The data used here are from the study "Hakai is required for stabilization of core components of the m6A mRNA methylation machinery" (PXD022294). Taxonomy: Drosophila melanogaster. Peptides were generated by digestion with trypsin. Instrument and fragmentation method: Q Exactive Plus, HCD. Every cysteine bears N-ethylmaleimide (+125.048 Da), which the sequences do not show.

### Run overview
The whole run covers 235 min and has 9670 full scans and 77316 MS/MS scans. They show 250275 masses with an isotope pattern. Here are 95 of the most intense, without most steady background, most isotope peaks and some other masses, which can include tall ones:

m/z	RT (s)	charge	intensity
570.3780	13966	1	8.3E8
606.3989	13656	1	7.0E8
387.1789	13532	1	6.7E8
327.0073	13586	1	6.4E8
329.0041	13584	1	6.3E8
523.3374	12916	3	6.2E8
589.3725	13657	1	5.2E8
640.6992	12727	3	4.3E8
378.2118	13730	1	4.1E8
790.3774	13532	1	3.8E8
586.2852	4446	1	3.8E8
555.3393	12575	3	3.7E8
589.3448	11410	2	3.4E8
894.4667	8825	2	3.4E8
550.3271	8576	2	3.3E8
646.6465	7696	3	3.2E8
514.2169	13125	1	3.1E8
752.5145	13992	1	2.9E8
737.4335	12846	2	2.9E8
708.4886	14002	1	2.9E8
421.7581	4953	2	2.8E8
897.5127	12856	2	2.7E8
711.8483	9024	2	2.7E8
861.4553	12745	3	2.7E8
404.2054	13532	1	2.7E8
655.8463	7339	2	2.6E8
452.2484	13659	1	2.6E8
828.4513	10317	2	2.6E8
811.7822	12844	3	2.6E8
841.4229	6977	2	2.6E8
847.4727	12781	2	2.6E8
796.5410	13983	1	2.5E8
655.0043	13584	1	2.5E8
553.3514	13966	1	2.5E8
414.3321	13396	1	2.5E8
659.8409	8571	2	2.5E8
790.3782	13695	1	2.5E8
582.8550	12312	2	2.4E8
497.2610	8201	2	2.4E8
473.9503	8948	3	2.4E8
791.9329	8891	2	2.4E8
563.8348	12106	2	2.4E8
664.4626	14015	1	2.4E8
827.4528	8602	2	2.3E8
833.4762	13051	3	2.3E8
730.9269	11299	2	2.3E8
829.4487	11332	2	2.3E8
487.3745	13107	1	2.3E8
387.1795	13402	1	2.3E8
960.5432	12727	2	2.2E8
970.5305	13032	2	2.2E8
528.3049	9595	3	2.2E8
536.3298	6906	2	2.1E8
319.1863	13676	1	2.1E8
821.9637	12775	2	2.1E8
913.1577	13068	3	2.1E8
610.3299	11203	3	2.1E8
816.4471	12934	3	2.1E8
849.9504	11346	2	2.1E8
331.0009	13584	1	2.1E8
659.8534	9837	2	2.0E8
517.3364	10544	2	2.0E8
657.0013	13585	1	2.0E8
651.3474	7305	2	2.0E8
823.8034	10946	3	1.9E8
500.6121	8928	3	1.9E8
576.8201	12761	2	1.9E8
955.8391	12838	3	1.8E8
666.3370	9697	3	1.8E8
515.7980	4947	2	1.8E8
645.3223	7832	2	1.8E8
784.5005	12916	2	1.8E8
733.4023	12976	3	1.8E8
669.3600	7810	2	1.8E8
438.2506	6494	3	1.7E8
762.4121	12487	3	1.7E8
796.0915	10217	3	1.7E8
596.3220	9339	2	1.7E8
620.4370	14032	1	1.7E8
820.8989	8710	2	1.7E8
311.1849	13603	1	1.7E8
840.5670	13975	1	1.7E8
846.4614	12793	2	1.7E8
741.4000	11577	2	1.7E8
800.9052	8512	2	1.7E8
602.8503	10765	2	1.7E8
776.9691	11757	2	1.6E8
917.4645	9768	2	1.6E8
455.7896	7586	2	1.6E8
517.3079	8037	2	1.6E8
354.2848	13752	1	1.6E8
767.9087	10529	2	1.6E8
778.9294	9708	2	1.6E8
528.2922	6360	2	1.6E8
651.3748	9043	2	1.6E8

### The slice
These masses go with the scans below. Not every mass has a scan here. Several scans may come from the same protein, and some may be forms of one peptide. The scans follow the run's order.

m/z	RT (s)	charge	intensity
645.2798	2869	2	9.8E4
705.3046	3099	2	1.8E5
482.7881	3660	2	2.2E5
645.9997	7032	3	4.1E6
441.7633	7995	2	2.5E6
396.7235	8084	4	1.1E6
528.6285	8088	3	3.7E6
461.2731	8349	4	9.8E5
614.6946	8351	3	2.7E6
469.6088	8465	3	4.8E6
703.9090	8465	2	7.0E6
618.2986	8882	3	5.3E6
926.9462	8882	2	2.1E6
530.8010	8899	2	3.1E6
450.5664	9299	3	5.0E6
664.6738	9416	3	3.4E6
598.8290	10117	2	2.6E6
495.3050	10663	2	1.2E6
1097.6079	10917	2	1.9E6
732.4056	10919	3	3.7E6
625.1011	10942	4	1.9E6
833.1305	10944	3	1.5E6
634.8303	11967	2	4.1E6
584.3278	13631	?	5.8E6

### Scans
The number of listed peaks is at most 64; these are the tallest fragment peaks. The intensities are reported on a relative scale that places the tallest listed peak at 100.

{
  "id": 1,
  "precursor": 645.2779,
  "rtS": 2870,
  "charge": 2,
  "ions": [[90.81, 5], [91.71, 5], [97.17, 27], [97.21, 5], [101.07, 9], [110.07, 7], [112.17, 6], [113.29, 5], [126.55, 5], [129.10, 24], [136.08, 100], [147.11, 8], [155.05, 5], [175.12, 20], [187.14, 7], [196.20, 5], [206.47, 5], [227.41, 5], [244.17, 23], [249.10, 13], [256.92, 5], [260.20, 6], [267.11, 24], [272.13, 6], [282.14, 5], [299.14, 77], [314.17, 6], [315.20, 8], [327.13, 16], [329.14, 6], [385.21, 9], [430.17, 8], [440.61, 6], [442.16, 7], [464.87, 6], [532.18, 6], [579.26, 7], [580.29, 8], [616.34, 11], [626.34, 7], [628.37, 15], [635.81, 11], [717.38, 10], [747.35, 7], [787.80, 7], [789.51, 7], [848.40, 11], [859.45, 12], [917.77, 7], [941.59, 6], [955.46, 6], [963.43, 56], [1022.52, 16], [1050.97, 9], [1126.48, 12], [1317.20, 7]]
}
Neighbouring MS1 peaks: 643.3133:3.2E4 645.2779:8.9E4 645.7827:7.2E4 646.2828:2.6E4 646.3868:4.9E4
Proposed peptide: YYDTSEDTAPK (confidence 99%)
Peaks accounted for: y1-H2O = 129.10, immonium Y = 136.08, y1 = 147.11, y2 = 244.17, a2 = 299.14, y3 = 315.20, b2 = 327.13, b3 = 442.16, y7 = 747.35, y8 = 848.40, y9 = 963.43, y10 = 1126.48
Likely interfering peptide: EHYAAAEIQEK, 2+, precursor 644.81. Ions: b2 = 267.11, b3 = 430.17, y6 = 717.38, y8 = 859.45, y9 = 1022.52

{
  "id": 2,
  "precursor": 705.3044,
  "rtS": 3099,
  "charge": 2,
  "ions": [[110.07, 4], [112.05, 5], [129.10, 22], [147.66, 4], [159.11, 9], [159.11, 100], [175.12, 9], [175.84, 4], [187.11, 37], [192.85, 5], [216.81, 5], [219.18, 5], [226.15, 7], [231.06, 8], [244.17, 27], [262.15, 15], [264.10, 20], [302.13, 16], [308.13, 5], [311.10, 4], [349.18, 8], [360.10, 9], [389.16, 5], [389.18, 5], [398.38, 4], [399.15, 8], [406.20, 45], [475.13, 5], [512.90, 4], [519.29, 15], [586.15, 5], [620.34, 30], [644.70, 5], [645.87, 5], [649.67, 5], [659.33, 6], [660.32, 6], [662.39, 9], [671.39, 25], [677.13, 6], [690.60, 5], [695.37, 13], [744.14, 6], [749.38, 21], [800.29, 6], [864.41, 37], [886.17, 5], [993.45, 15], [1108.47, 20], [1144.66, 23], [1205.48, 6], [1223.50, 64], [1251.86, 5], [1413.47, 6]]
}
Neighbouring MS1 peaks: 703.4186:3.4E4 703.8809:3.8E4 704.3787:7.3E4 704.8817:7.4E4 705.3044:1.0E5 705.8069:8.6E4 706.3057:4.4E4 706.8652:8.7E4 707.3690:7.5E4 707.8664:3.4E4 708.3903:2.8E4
Proposed peptide: SVDDEDETIGSSR (confidence 99%)
Peaks accounted for: a2 = 159.11, y1 = 175.12, b2 = 187.11, internal DD = 231.06, y2 = 262.15, b3 = 302.13, y3 = 349.18, internal DDE = 360.10, y4-NH3 = 389.18, b4-H2O = 399.15, y4 = 406.20, internal DDED = 475.13, y5 = 519.29, y6 = 620.34, y7 = 749.38, y8 = 864.41, y9 = 993.45, y10 = 1108.47, y11-H2O = 1205.48, y11 = 1223.50

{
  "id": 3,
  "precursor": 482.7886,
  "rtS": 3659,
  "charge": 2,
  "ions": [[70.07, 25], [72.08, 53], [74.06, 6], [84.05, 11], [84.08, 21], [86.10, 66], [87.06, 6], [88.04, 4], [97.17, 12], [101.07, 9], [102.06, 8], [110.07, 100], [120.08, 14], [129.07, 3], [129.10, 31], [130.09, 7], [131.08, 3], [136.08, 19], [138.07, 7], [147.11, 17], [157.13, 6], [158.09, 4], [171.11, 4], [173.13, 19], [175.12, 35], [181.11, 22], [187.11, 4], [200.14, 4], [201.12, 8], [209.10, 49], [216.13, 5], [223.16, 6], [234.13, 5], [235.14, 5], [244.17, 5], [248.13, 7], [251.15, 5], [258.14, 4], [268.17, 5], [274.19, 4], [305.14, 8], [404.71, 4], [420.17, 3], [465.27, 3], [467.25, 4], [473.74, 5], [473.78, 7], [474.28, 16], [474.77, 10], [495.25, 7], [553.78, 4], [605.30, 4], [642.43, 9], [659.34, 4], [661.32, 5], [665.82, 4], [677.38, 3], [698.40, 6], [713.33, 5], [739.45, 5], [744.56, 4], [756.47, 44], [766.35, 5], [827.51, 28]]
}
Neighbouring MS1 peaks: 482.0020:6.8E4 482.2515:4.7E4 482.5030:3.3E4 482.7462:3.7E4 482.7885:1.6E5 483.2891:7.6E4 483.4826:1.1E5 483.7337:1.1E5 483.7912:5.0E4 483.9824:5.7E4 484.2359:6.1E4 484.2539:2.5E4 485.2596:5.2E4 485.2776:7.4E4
Proposed peptide: HANGALLIR (confidence 99%)
Peaks accounted for: immonium L/I = 86.10, immonium N = 87.06, internal GA-CO = 101.07, immonium H = 110.07, internal GA = 129.07, y1-NH3 = 158.09, y1 = 175.12, a2 = 181.11, b2 = 209.10, b3-H2O = 305.14, p-H2O++ = 473.78, p-NH3++ = 474.28, y6 = 642.43, b7 = 677.38, y7-NH3 = 739.45, y7 = 756.47, y8 = 827.51

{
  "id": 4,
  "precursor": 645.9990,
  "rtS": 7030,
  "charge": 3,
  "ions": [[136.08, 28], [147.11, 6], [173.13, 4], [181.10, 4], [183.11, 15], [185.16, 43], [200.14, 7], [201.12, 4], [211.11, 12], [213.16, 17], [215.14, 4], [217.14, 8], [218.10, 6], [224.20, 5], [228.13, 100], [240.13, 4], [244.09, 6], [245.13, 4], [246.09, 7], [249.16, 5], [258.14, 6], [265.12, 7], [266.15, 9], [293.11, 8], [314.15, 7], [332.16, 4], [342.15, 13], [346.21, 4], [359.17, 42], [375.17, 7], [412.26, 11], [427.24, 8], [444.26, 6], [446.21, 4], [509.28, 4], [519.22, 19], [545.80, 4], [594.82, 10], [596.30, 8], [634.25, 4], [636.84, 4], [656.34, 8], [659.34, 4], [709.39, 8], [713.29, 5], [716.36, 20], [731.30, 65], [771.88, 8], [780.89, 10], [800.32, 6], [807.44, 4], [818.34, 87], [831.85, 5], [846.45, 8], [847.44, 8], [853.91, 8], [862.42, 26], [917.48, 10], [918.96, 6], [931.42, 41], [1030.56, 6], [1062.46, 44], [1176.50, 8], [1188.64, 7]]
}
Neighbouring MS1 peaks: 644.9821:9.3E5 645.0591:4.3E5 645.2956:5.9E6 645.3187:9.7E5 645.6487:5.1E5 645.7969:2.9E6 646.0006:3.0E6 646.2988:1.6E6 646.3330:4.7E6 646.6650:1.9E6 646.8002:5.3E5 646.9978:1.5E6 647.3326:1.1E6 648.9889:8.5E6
Proposed peptide: VLYENEGTLAHISYAQK (confidence 99%)
Peaks accounted for: immonium Y = 136.08, y1 = 147.11, a2 = 185.16, b2 = 213.16, y2-NH3 = 258.14, y3 = 346.21, y4 = 509.28, y11++ = 594.82, y5 = 596.30, y12++ = 659.34, y6 = 709.39, y13++ = 716.36, y14-H2O++ = 771.88, y14++ = 780.89, y7 = 846.45, y15-NH3++ = 853.91, y15++ = 862.42, y8 = 917.48, y16++ = 918.96, y9 = 1030.56, y11 = 1188.64
Likely interfering peptide: LNMLSPDGSCK, 2+, precursor 645.30. Ions: b2 = 228.13, b3 = 359.17, y2 = 375.17, y4 = 519.22, y5 = 634.25, b6 = 656.34, y6 = 731.30, y7 = 818.34, y8 = 931.42, y9 = 1062.46, y10 = 1176.50

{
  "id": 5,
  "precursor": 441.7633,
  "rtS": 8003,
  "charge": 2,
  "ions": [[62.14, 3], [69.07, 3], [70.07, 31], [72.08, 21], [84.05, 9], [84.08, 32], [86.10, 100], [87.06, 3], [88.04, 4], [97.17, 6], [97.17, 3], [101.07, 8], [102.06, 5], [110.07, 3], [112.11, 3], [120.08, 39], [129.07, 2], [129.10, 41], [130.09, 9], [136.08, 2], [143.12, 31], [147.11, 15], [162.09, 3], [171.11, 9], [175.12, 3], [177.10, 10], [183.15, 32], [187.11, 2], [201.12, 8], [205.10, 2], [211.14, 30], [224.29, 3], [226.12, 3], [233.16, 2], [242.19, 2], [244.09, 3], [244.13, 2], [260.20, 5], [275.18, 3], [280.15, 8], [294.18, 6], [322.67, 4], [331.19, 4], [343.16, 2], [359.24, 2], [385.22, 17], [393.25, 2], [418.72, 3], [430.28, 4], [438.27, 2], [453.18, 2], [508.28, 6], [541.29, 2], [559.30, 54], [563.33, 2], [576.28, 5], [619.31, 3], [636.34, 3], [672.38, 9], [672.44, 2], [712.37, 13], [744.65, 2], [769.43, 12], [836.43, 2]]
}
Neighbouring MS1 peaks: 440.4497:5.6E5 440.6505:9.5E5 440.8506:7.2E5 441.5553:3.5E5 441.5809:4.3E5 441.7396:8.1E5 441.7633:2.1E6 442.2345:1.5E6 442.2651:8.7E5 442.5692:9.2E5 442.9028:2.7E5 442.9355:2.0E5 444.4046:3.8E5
Proposed peptide: IPLPTWR (confidence 80%)
Peaks accounted for: immonium P = 70.07, immonium L/I = 86.10, y1 = 175.12, a2 = 183.15, b2 = 211.14, y4++ = 280.15, y6++ = 385.22, y4-H2O = 541.29, y4 = 559.30, y5 = 672.38, y6 = 769.43

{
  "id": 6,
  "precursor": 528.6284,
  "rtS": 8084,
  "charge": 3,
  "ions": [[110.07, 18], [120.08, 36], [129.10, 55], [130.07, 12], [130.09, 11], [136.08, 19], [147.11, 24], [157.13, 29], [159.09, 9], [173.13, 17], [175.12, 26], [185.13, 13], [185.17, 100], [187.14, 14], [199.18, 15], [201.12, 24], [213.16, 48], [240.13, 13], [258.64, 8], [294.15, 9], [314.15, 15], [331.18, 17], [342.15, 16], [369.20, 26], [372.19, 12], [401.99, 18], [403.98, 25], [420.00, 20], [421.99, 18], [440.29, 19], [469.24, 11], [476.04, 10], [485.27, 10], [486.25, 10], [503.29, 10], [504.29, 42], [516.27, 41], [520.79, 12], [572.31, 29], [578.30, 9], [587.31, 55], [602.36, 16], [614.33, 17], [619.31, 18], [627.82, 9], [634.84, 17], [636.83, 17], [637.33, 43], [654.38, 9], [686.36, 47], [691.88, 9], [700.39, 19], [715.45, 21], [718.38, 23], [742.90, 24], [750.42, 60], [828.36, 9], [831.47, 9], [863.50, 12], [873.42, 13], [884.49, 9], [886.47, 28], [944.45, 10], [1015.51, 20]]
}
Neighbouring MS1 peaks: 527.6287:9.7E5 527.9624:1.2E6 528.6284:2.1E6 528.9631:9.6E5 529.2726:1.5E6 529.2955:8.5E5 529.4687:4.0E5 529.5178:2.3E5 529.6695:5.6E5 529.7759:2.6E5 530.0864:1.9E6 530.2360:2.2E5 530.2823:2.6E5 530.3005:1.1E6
Proposed peptide: VLVEKEWLAFGHR (confidence 99%)
Peaks accounted for: immonium H = 110.07, immonium F = 120.08, internal LA-CO = 157.13, immonium W = 159.09, y1 = 175.12, internal LA = 185.13, a2 = 185.17, b2 = 213.16, y4++ = 258.64, y3 = 369.20, internal VEKE = 486.25, y4 = 516.27, y9++ = 572.31, y5 = 587.31, y10-H2O++ = 627.82, y10++ = 636.83, y11++ = 686.36, y6 = 700.39, y12++ = 742.90, b7 = 884.49, y7 = 886.47, y8 = 1015.51
Likely interfering peptide: KGGEPPALIVDPLM(ox)K, 3+, precursor 527.63. Ions: y1 = 147.11, y2 = 294.15, b4 = 372.19, b5 = 469.24, y4 = 504.29, y5 = 619.31, b7 = 637.33, y6 = 718.38, b8 = 750.42, y7 = 831.47, b9 = 863.50

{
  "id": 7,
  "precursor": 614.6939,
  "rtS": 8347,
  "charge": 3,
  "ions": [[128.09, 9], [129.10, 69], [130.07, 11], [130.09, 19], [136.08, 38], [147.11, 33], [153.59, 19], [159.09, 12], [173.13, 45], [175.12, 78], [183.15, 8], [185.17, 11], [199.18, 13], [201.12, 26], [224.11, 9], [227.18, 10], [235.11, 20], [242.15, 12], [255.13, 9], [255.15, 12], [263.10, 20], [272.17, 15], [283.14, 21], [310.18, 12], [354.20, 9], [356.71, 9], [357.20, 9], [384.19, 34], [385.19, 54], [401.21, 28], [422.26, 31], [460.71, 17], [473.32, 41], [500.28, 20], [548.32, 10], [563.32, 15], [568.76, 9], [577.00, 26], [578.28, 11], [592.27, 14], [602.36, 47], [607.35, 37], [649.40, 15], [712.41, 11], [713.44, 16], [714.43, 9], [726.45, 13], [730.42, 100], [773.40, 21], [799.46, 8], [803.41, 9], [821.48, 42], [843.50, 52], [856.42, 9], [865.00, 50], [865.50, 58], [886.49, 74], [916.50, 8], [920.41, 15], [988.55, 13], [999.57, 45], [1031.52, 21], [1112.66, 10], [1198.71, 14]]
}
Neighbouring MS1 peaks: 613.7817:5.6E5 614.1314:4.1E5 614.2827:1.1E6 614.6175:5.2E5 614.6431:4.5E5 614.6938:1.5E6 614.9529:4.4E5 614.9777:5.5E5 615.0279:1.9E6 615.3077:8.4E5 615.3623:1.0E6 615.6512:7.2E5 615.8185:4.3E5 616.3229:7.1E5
Proposed peptide: ISSEKVELIIQEGIRK (confidence 99%)
Peaks accounted for: y1-H2O = 129.10, y1-NH3 = 130.09, y1 = 147.11, a2 = 173.13, internal LI-CO = 199.18, b2 = 201.12, internal LI = 227.18, internal IQ = 242.15, y6-H2O++ = 356.71, y6-NH3++ = 357.20, y7++ = 422.26, y4 = 473.32, b10-NH3++ = 548.32, y15+++ = 577.00, y5 = 602.36, y11++ = 649.40, y6-H2O = 712.41, y12++ = 713.44, y6 = 730.42, b7 = 773.40, y14++ = 821.48, y7 = 843.50, y15++ = 865.00, y15++ isotope = 865.50, b8 = 886.49, b9 = 999.57, b10 = 1112.66, y10 = 1198.71

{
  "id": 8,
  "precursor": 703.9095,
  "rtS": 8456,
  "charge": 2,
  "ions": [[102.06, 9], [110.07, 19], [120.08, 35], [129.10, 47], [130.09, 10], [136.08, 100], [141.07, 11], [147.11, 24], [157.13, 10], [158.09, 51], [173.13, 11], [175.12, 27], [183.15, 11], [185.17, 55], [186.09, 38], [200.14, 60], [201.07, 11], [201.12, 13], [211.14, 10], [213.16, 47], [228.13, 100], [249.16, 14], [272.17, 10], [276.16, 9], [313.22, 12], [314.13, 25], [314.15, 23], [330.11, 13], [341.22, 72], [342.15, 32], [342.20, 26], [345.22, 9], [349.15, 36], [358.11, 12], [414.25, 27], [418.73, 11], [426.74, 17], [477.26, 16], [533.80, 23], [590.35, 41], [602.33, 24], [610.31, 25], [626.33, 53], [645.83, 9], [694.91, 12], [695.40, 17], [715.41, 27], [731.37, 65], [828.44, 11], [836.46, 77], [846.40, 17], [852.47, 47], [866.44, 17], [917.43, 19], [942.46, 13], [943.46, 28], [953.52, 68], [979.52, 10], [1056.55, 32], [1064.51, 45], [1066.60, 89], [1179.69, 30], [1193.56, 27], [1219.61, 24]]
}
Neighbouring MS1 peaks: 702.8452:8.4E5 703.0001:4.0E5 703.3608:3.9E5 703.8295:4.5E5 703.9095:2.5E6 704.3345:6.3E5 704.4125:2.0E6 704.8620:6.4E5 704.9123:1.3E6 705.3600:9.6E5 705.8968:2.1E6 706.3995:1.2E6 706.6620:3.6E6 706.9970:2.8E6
Proposed peptide: NLILTHIQELGR (confidence 99%)
Peaks accounted for: immonium E = 102.06, immonium H = 110.07, y1-NH3 = 158.09, y1 = 175.12, a2 = 200.14, b2 = 228.13, a3 = 313.22, b3 = 341.22, y3 = 345.22, y7++ = 426.74, y8++ = 477.26, y9++ = 533.80, y10++ = 590.35, y5 = 602.33, p-H2O++ = 694.91, p-NH3++ = 695.40, y6 = 715.41, y7 = 852.47, y8 = 953.52, y9 = 1066.60, y10 = 1179.69
Likely interfering peptide: LCFADPASVSDR, 2+, precursor 703.32. Ions: b2 = 342.15, y7 = 731.37, y8 = 846.40, y9 = 917.43, y10 = 1064.51

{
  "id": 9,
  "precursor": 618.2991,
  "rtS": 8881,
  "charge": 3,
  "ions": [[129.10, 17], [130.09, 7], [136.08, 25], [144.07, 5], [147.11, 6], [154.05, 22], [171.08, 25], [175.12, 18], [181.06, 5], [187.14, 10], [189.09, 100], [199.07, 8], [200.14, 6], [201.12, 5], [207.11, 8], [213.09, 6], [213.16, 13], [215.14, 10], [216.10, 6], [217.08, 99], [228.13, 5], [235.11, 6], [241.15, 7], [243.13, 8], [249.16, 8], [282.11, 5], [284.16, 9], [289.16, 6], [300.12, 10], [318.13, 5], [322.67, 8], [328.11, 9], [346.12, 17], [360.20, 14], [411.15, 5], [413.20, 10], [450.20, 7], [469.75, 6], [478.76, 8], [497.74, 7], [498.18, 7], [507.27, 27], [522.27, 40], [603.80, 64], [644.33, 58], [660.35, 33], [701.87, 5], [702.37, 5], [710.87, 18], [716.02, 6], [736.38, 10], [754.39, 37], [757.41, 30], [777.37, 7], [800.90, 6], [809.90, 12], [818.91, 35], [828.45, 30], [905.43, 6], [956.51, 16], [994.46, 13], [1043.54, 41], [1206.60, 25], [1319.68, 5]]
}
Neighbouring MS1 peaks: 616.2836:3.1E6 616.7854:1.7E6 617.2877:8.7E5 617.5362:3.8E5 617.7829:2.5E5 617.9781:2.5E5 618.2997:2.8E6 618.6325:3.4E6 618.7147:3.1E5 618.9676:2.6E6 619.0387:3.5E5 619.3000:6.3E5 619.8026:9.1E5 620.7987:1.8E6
Proposed peptide: SEESTLYSQAIHFANR (confidence 99%)
Peaks accounted for: immonium Y = 136.08, y1 = 175.12, internal TL-CO = 187.14, a2 = 189.09, b2-H2O = 199.07, internal TL = 215.14, internal SQ = 216.10, b2 = 217.08, y2 = 289.16, a3 = 318.13, y5++ = 322.67, b3-H2O = 328.11, b3 = 346.12, y3 = 360.20, internal YSQA = 450.20, y8++ = 478.76, y4 = 507.27, y9++ = 522.27, y10++ = 603.80, y5 = 644.33, y11++ = 660.35, y12-H2O++ = 701.87, y12-H2O++ isotope = 702.37, y12++ = 710.87, y13++ = 754.39, y6 = 757.41, y14-H2O++ = 809.90, y14++ = 818.91, y7 = 828.45, y8 = 956.51, y9 = 1043.54, y10 = 1206.60, y11 = 1319.68

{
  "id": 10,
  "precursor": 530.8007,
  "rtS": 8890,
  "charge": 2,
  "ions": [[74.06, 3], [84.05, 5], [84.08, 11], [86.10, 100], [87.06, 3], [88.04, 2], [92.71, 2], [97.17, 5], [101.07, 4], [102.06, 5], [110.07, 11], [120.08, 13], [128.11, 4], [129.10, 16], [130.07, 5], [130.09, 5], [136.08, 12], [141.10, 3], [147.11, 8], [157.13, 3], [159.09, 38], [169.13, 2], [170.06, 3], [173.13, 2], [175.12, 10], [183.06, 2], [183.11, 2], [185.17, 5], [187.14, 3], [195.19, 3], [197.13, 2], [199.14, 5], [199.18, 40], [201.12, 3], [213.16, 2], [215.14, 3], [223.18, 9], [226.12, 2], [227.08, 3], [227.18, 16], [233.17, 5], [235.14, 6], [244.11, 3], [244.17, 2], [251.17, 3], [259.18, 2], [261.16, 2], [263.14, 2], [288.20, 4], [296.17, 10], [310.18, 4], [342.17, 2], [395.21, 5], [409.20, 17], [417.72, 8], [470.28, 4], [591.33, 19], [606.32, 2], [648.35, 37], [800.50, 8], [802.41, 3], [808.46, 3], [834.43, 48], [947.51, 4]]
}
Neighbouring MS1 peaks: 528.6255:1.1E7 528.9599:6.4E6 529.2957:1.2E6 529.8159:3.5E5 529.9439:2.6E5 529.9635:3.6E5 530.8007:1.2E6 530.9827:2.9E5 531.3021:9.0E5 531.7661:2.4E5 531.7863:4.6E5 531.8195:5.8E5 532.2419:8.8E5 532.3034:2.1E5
Proposed peptide: LLWGPVGYR (confidence 99%)
Peaks accounted for: immonium L/I = 86.10, immonium Y = 136.08, immonium W = 159.09, internal PV-CO = 169.13, y1 = 175.12, internal PV = 197.13, a2 = 199.18, b2 = 227.18, internal WG = 244.11, y5++ = 296.17, y3 = 395.21, y7-NH3++ = 409.20, y7++ = 417.72, b4 = 470.28, y5 = 591.33, y6 = 648.35, y7 = 834.43, y8 = 947.51

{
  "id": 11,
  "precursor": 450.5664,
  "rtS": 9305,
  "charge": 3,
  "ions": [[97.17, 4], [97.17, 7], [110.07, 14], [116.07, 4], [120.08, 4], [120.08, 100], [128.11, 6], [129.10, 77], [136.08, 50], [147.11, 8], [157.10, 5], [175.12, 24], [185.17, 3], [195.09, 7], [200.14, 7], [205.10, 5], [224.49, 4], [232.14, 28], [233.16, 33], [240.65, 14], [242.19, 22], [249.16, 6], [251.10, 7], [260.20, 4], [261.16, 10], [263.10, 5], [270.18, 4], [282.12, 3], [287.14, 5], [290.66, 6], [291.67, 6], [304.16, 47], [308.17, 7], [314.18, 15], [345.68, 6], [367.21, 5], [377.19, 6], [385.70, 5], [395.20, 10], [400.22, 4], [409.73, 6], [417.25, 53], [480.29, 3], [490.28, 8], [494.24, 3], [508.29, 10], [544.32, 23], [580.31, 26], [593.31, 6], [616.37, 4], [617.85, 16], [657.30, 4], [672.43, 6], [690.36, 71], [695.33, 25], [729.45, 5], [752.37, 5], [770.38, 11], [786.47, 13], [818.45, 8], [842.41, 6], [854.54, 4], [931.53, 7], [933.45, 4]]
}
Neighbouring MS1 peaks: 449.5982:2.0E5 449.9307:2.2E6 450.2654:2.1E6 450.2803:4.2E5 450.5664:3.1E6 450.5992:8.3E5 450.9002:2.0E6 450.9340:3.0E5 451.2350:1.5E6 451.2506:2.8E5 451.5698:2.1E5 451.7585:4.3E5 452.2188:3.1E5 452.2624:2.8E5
Proposed peptide: IGHSIFDYIER (confidence 99%)
Peaks accounted for: immonium H = 110.07, immonium F = 120.08, immonium Y = 136.08, y1 = 175.12, internal GH = 195.09, internal FD = 263.10, internal GHS = 282.12, y2-NH3 = 287.14, y4++ = 290.66, y2 = 304.16, b3 = 308.17, a4 = 367.21, b4-H2O = 377.19, b7++ = 385.70, b4 = 395.20, y3-NH3 = 400.22, y3 = 417.25, a5 = 480.29, b5-H2O = 490.28, b5 = 508.29, y4 = 580.31, y5 = 695.33, b7-H2O = 752.37, b7 = 770.38, y6 = 842.41, b8 = 933.45
Likely interfering peptide: IFGVLKPVFDGR, 3+, precursor 449.93. Ions: y2 = 232.14, b2 = 261.16, y4 = 494.24, y5 = 593.31, y6 = 690.36, y7 = 818.45, y8 = 931.53

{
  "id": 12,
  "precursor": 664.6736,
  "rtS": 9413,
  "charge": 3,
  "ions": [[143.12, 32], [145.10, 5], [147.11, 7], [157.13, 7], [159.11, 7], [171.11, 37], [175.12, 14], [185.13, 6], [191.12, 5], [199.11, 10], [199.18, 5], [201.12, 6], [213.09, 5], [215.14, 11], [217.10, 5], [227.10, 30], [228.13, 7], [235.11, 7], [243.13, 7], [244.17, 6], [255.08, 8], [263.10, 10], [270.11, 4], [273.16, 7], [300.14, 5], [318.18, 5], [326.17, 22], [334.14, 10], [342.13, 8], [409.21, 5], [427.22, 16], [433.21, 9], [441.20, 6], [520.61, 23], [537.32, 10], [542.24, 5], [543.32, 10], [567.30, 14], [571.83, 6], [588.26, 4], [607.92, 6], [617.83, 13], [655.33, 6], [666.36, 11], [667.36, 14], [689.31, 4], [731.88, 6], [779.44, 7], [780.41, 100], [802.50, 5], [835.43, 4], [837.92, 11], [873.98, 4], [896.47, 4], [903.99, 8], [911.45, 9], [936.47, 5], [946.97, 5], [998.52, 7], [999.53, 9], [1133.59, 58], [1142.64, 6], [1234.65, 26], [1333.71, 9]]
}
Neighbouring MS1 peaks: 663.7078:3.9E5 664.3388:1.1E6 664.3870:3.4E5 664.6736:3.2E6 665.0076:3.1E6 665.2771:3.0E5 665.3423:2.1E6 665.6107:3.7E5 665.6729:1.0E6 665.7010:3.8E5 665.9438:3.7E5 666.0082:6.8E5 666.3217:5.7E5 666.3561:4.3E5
Proposed peptide: VAFDPEVTPEQIESFRK (confidence 99%)
Peaks accounted for: a2 = 143.12, y1 = 147.11, b2 = 171.11, internal TP = 199.11, internal VT = 201.12, internal DP = 213.09, internal IE-CO = 215.14, internal SF-H2O = 217.10, internal PE = 227.10, internal SF = 235.11, internal IE = 243.13, internal FD = 263.10, b3 = 318.18, internal PEV = 326.17, internal AFD = 334.14, internal DPE = 342.13, internal PEVT = 427.22, b4 = 433.21, internal DPEV = 441.20, y4 = 537.32, y9++ = 567.30, y10++ = 617.83, y5 = 666.36, y11++ = 667.36, y12++ = 731.88, y6 = 779.44, y13++ = 780.41, y14++ = 837.92, y15++ = 911.45, y16++ = 946.97, y9 = 1133.59, y10 = 1234.65, y11 = 1333.71

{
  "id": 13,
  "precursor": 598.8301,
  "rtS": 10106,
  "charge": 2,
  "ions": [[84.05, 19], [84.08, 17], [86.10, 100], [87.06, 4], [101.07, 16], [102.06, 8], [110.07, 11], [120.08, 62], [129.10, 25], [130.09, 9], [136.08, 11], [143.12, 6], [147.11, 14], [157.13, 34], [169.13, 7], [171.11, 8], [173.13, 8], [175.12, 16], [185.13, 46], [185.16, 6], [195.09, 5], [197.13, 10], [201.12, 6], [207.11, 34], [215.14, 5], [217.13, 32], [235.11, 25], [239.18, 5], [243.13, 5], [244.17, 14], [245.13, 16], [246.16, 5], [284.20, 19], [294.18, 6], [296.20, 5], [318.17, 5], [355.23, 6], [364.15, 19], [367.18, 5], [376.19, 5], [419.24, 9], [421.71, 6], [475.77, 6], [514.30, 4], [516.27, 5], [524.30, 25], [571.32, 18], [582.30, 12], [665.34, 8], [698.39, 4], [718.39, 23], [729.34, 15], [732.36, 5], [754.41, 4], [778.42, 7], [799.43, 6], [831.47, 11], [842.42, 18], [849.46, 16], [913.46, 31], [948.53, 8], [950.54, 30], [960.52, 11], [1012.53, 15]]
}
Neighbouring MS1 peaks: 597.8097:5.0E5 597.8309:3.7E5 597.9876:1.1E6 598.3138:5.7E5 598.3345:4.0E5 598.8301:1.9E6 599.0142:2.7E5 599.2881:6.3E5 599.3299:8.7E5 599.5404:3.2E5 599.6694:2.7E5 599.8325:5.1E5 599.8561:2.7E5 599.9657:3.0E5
Proposed peptide: ALVALM(ox)YPFR (confidence 99%)
Peaks accounted for: immonium L/I = 86.10, immonium F = 120.08, immonium Y = 136.08, internal VA-CO = 143.12, a2 = 157.13, internal VA = 171.11, y1 = 175.12, b2 = 185.13, internal PF-CO = 217.13, internal PF = 245.13, b3 = 284.20, b4 = 355.23, y3 = 419.24, y6++ = 421.71, y4 = 582.30, y5-CH4SO = 665.34, y5 = 729.34, b7 = 778.42, y6 = 842.42, y7-CH4SO = 849.46, y7 = 913.46, y8-CH4SO = 948.53, y8 = 1012.53

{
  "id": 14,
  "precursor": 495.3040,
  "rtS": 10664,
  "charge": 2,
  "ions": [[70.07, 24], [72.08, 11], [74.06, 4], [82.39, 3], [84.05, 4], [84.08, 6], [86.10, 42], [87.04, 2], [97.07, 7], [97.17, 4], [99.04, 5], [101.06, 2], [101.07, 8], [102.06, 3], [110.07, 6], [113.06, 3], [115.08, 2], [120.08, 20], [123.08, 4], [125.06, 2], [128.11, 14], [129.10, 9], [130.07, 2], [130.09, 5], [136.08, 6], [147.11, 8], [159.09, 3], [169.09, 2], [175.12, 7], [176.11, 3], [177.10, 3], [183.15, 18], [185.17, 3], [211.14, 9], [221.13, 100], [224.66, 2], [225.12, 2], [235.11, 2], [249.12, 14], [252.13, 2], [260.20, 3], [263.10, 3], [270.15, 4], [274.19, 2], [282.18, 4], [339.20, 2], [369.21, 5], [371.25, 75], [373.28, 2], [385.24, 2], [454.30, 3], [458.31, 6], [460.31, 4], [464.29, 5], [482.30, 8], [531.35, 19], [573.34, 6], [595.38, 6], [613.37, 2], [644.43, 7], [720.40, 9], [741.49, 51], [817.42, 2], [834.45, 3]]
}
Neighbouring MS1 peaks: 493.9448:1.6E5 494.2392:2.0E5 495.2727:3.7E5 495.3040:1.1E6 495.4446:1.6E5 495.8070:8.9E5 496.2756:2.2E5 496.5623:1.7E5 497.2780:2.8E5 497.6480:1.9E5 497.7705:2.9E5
Proposed peptide: TFPIASLLK (confidence 99%)
Peaks accounted for: immonium P = 70.07, a1 = 74.06, immonium K-NH3 = 84.08, immonium L/I = 86.10, immonium F = 120.08, y1-H2O = 129.10, y1-NH3 = 130.09, y1 = 147.11, internal PI-CO = 183.15, internal PI = 211.14, a2 = 221.13, b2 = 249.12, y2 = 260.20, internal PIA = 282.18, internal PIAS = 369.21, y7++ = 371.25, y3 = 373.28, internal IASL = 385.24, y4 = 460.31, internal PIASL = 482.30, y5 = 531.35, internal PIASLL = 595.38, y6 = 644.43, y7 = 741.49

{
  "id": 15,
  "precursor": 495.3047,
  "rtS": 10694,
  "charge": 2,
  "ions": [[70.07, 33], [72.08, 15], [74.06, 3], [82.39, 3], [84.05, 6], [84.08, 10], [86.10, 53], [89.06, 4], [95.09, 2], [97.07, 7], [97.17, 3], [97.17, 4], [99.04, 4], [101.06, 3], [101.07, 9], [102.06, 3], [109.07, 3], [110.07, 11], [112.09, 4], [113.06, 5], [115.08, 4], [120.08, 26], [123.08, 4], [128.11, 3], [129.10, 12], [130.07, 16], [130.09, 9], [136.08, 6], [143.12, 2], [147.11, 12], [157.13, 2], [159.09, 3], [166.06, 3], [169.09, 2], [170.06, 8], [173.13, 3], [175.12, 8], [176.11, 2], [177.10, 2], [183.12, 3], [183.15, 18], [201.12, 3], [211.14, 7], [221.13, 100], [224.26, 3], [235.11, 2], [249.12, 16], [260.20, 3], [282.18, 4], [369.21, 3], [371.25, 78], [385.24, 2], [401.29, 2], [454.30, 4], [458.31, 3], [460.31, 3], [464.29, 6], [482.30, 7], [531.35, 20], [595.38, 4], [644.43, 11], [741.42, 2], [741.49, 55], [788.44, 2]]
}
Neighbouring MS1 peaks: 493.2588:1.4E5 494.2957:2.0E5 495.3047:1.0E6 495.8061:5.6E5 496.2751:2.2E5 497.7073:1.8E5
The same precursor as scan 14 and at about the same time. Recurring here: that scan's b2, y1, y2, y4, y5, y6, y7 and y7++.
Proposed peptide: TFPIASLLK (confidence 99%)
Peaks accounted for: immonium P = 70.07, a1 = 74.06, immonium K-NH3 = 84.08, immonium L/I = 86.10, immonium F = 120.08, y1-H2O = 129.10, y1-NH3 = 130.09, y1 = 147.11, internal SL-CO = 173.13, internal PI-CO = 183.15, internal SL = 201.12, internal PI = 211.14, a2 = 221.13, b2 = 249.12, y2 = 260.20, internal PIA = 282.18, internal PIAS = 369.21, y7++ = 371.25, internal IASL = 385.24, y4 = 460.31, internal PIASL = 482.30, y5 = 531.35, internal PIASLL = 595.38, y6 = 644.43, y7 = 741.49

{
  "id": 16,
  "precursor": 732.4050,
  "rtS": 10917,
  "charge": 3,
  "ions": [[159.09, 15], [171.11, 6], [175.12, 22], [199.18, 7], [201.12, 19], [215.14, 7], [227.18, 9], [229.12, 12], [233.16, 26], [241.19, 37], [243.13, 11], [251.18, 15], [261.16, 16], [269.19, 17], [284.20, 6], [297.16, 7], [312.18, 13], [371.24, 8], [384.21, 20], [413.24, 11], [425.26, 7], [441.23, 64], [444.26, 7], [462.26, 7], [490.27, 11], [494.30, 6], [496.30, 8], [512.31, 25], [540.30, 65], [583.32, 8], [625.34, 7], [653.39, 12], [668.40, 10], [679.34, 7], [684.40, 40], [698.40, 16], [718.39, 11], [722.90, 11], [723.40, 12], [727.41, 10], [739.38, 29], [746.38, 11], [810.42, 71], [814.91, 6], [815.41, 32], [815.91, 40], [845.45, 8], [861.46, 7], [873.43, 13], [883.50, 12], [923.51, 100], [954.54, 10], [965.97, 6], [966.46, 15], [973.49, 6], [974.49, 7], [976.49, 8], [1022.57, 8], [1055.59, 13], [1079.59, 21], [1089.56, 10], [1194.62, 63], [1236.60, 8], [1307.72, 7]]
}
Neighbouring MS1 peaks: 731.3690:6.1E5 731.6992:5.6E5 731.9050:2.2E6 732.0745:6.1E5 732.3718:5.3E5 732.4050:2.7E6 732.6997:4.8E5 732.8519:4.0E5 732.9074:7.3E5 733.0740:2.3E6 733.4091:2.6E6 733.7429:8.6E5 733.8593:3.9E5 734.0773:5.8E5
Proposed peptide: GIIELAEVQSVTAAQPAQIGAK at M+1 (confidence 60%); GIIELAEVQ(deam)SVTAAQPAQIGAK (confidence 15%)
The 1 Da shift has two readings: isotope or deamidation.
Peaks accounted for under the best match: b2 = 171.11, y2-NH3 = 201.12, b3 = 284.20, b4 = 413.24, y7 = 684.40, y9 = 883.50, y10 = 954.54, y11 = 1055.59

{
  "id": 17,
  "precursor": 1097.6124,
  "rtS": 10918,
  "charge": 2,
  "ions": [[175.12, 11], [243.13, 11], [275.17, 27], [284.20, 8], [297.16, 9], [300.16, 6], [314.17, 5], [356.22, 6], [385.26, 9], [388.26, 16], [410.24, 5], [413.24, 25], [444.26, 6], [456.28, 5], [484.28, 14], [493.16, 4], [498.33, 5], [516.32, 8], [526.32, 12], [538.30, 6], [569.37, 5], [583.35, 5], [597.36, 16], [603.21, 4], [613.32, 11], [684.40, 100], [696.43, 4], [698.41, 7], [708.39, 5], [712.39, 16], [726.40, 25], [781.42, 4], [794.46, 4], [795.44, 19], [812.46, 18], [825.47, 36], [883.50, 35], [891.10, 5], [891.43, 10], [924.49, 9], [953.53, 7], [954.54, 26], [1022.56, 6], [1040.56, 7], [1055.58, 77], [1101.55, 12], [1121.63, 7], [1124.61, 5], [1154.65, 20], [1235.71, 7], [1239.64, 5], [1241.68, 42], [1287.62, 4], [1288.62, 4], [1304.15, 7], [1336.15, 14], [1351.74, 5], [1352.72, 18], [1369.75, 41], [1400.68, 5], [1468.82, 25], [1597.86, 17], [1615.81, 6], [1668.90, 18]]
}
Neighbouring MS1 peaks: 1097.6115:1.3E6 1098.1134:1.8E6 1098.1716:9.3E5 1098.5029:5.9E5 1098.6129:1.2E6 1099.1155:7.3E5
Proposed peptide: GIIELAEVQSVTAAQPAQIGAK (confidence 99%)
Peaks accounted for: internal IE = 243.13, y3 = 275.17, b3 = 284.20, internal AQP = 297.16, internal AEV = 300.16, internal ELA = 314.17, internal IIE = 356.22, y4 = 388.26, internal PAQI = 410.24, b4 = 413.24, a5 = 498.33, y5 = 516.32, b5 = 526.32, internal PAQIGA = 538.30, a6 = 569.37, b6 = 597.36, y7 = 684.40, a7 = 698.41, b7-H2O = 708.39, b7 = 726.40, y8-NH3 = 795.44, y8 = 812.46, b8 = 825.47, y9 = 883.50, b9 = 953.53, y10 = 954.54, b10-H2O = 1022.56, b10 = 1040.56, y11 = 1055.58, b11-H2O = 1121.63, y12 = 1154.65, y13 = 1241.68, y14-H2O = 1351.74, y14-NH3 = 1352.72, y14 = 1369.75, y15 = 1468.82, y16 = 1597.86, y17 = 1668.90

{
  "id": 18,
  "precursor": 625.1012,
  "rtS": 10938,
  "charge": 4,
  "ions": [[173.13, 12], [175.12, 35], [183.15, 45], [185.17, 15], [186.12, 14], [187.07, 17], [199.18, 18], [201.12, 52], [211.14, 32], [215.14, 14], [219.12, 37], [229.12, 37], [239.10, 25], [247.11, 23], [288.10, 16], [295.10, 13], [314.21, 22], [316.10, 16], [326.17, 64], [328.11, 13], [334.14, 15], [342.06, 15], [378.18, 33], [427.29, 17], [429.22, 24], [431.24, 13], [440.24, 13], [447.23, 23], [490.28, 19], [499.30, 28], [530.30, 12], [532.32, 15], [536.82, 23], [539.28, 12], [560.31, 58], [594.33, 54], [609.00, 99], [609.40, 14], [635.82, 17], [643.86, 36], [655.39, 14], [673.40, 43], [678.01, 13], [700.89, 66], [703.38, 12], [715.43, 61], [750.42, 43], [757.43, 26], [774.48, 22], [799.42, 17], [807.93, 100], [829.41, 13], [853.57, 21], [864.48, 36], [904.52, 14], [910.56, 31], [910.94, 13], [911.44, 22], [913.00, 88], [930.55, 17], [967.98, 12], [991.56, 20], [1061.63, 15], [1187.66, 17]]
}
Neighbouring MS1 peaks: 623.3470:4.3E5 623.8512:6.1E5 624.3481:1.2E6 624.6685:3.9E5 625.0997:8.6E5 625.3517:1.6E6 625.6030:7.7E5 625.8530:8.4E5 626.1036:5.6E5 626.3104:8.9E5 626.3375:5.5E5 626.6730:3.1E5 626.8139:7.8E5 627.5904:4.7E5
Proposed peptide: M(ox)VSLLIPLDVNVDAASKPKPAFR (confidence 99%)
Peaks accounted for: internal SL-CO = 173.13, y1 = 175.12, internal IP-CO = 183.15, internal DA = 187.07, internal SL = 201.12, internal IP = 211.14, a2 = 219.12, internal LD = 229.12, b2 = 247.11, internal SLL = 314.21, internal PLD = 326.17, b3 = 334.14, b4-H2O = 429.22, b4 = 447.23, y4 = 490.28, a5 = 532.32, y10++ = 536.82, internal PLDVN = 539.28, b5 = 560.31, y11++ = 594.33, y17+++ = 609.00, b6-CH4SO = 609.40, y12++ = 643.86, b6-H2O = 655.39, b6 = 673.40, y13++ = 700.89, y6 = 715.43, y14++ = 750.42, y15-NH3++ = 799.42, y15++ = 807.93, y16++ = 864.48, y17++ = 913.00, y8 = 930.55, y11 = 1187.66

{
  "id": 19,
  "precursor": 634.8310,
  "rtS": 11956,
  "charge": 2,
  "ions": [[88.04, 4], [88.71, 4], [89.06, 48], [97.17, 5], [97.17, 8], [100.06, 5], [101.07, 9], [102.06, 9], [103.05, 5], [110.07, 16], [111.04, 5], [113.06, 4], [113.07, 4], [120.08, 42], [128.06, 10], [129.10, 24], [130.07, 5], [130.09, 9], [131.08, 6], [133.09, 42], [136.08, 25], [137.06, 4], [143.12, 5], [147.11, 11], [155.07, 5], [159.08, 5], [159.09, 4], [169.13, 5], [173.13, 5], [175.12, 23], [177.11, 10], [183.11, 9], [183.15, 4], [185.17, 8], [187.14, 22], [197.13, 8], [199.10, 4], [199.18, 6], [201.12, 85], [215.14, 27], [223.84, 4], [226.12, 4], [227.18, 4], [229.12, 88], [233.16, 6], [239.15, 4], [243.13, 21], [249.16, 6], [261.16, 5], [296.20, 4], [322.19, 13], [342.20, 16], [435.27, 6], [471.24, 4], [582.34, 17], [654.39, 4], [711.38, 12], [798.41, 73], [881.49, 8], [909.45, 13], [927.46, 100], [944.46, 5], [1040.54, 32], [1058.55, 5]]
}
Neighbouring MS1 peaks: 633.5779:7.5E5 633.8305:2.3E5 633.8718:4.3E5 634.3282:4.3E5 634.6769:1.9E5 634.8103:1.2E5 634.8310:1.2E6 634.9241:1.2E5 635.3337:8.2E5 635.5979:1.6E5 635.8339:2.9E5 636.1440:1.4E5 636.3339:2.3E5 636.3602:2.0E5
Proposed peptide: DLIESEFLFR (confidence 99%)
Peaks accounted for: a1 = 88.04, immonium E = 102.06, immonium F = 120.08, y1 = 175.12, internal LI-CO = 199.18, a2 = 201.12, internal IE-CO = 215.14, internal LI = 227.18, b2 = 229.12, internal FL-CO = 233.16, internal IE = 243.13, internal FL = 261.16, y2 = 322.19, b3 = 342.20, y3 = 435.27, b4 = 471.24, y4 = 582.34, y5 = 711.38, y6 = 798.41, y7-H2O = 909.45, y7 = 927.46, y8 = 1040.54

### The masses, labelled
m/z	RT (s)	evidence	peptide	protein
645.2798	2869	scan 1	YYDTSEDTAPK	Sbf
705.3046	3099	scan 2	SVDDEDETIGSSR	Sbf
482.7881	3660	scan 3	HANGALLIR	Sbf
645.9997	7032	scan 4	VLYENEGTLAHISYAQK	Sbf
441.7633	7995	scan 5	IPLPTWR (uncertain)	Sbf, if the peptide is right
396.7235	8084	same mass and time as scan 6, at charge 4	VLVEKEWLAFGHR	Sbf
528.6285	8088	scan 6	VLVEKEWLAFGHR	Sbf
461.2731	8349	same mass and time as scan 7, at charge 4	ISSEKVELIIQEGIRK	Sbf
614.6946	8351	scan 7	ISSEKVELIIQEGIRK	Sbf
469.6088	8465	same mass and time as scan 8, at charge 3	NLILTHIQELGR	Sbf
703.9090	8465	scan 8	NLILTHIQELGR	Sbf
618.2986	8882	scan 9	SEESTLYSQAIHFANR	Sbf
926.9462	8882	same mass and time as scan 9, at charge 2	SEESTLYSQAIHFANR	Sbf
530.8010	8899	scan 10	LLWGPVGYR	Sbf
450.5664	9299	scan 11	IGHSIFDYIER	Sbf
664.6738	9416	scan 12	VAFDPEVTPEQIESFRK	Sbf
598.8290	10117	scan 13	ALVALM(ox)YPFR	Sbf
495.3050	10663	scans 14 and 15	TFPIASLLK	Sbf
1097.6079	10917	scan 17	GIIELAEVQSVTAAQPAQIGAK	Sbf
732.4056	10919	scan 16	GIIELAEVQSVTAAQPAQIGAK at M+1 (uncertain)	Sbf, if the peptide is right
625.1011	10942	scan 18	M(ox)VSLLIPLDVNVDAASKPKPAFR	Sbf
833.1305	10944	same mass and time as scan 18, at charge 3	M(ox)VSLLIPLDVNVDAASKPKPAFR	Sbf
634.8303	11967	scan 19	DLIESEFLFR	Sbf
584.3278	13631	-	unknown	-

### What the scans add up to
- Scans 1, 2, 3, 4, 6, 7, 8, 9, 10, 11, 12, 13, 14, 15, 17, 18 and 19: 16 peptides of SET domain binding factor, isoform B (Sbf, Q7KSP6). These scans cover residues 102-114, 267-276, 429-438, 481-509, 529-544, 771-809, 969-977, 1009-1025, 1208-1216, 1464-1476, 1600-1610, 1790-1798 and 1902-1934 of its 1973 residues. Scans 5 and 16 may belong here too.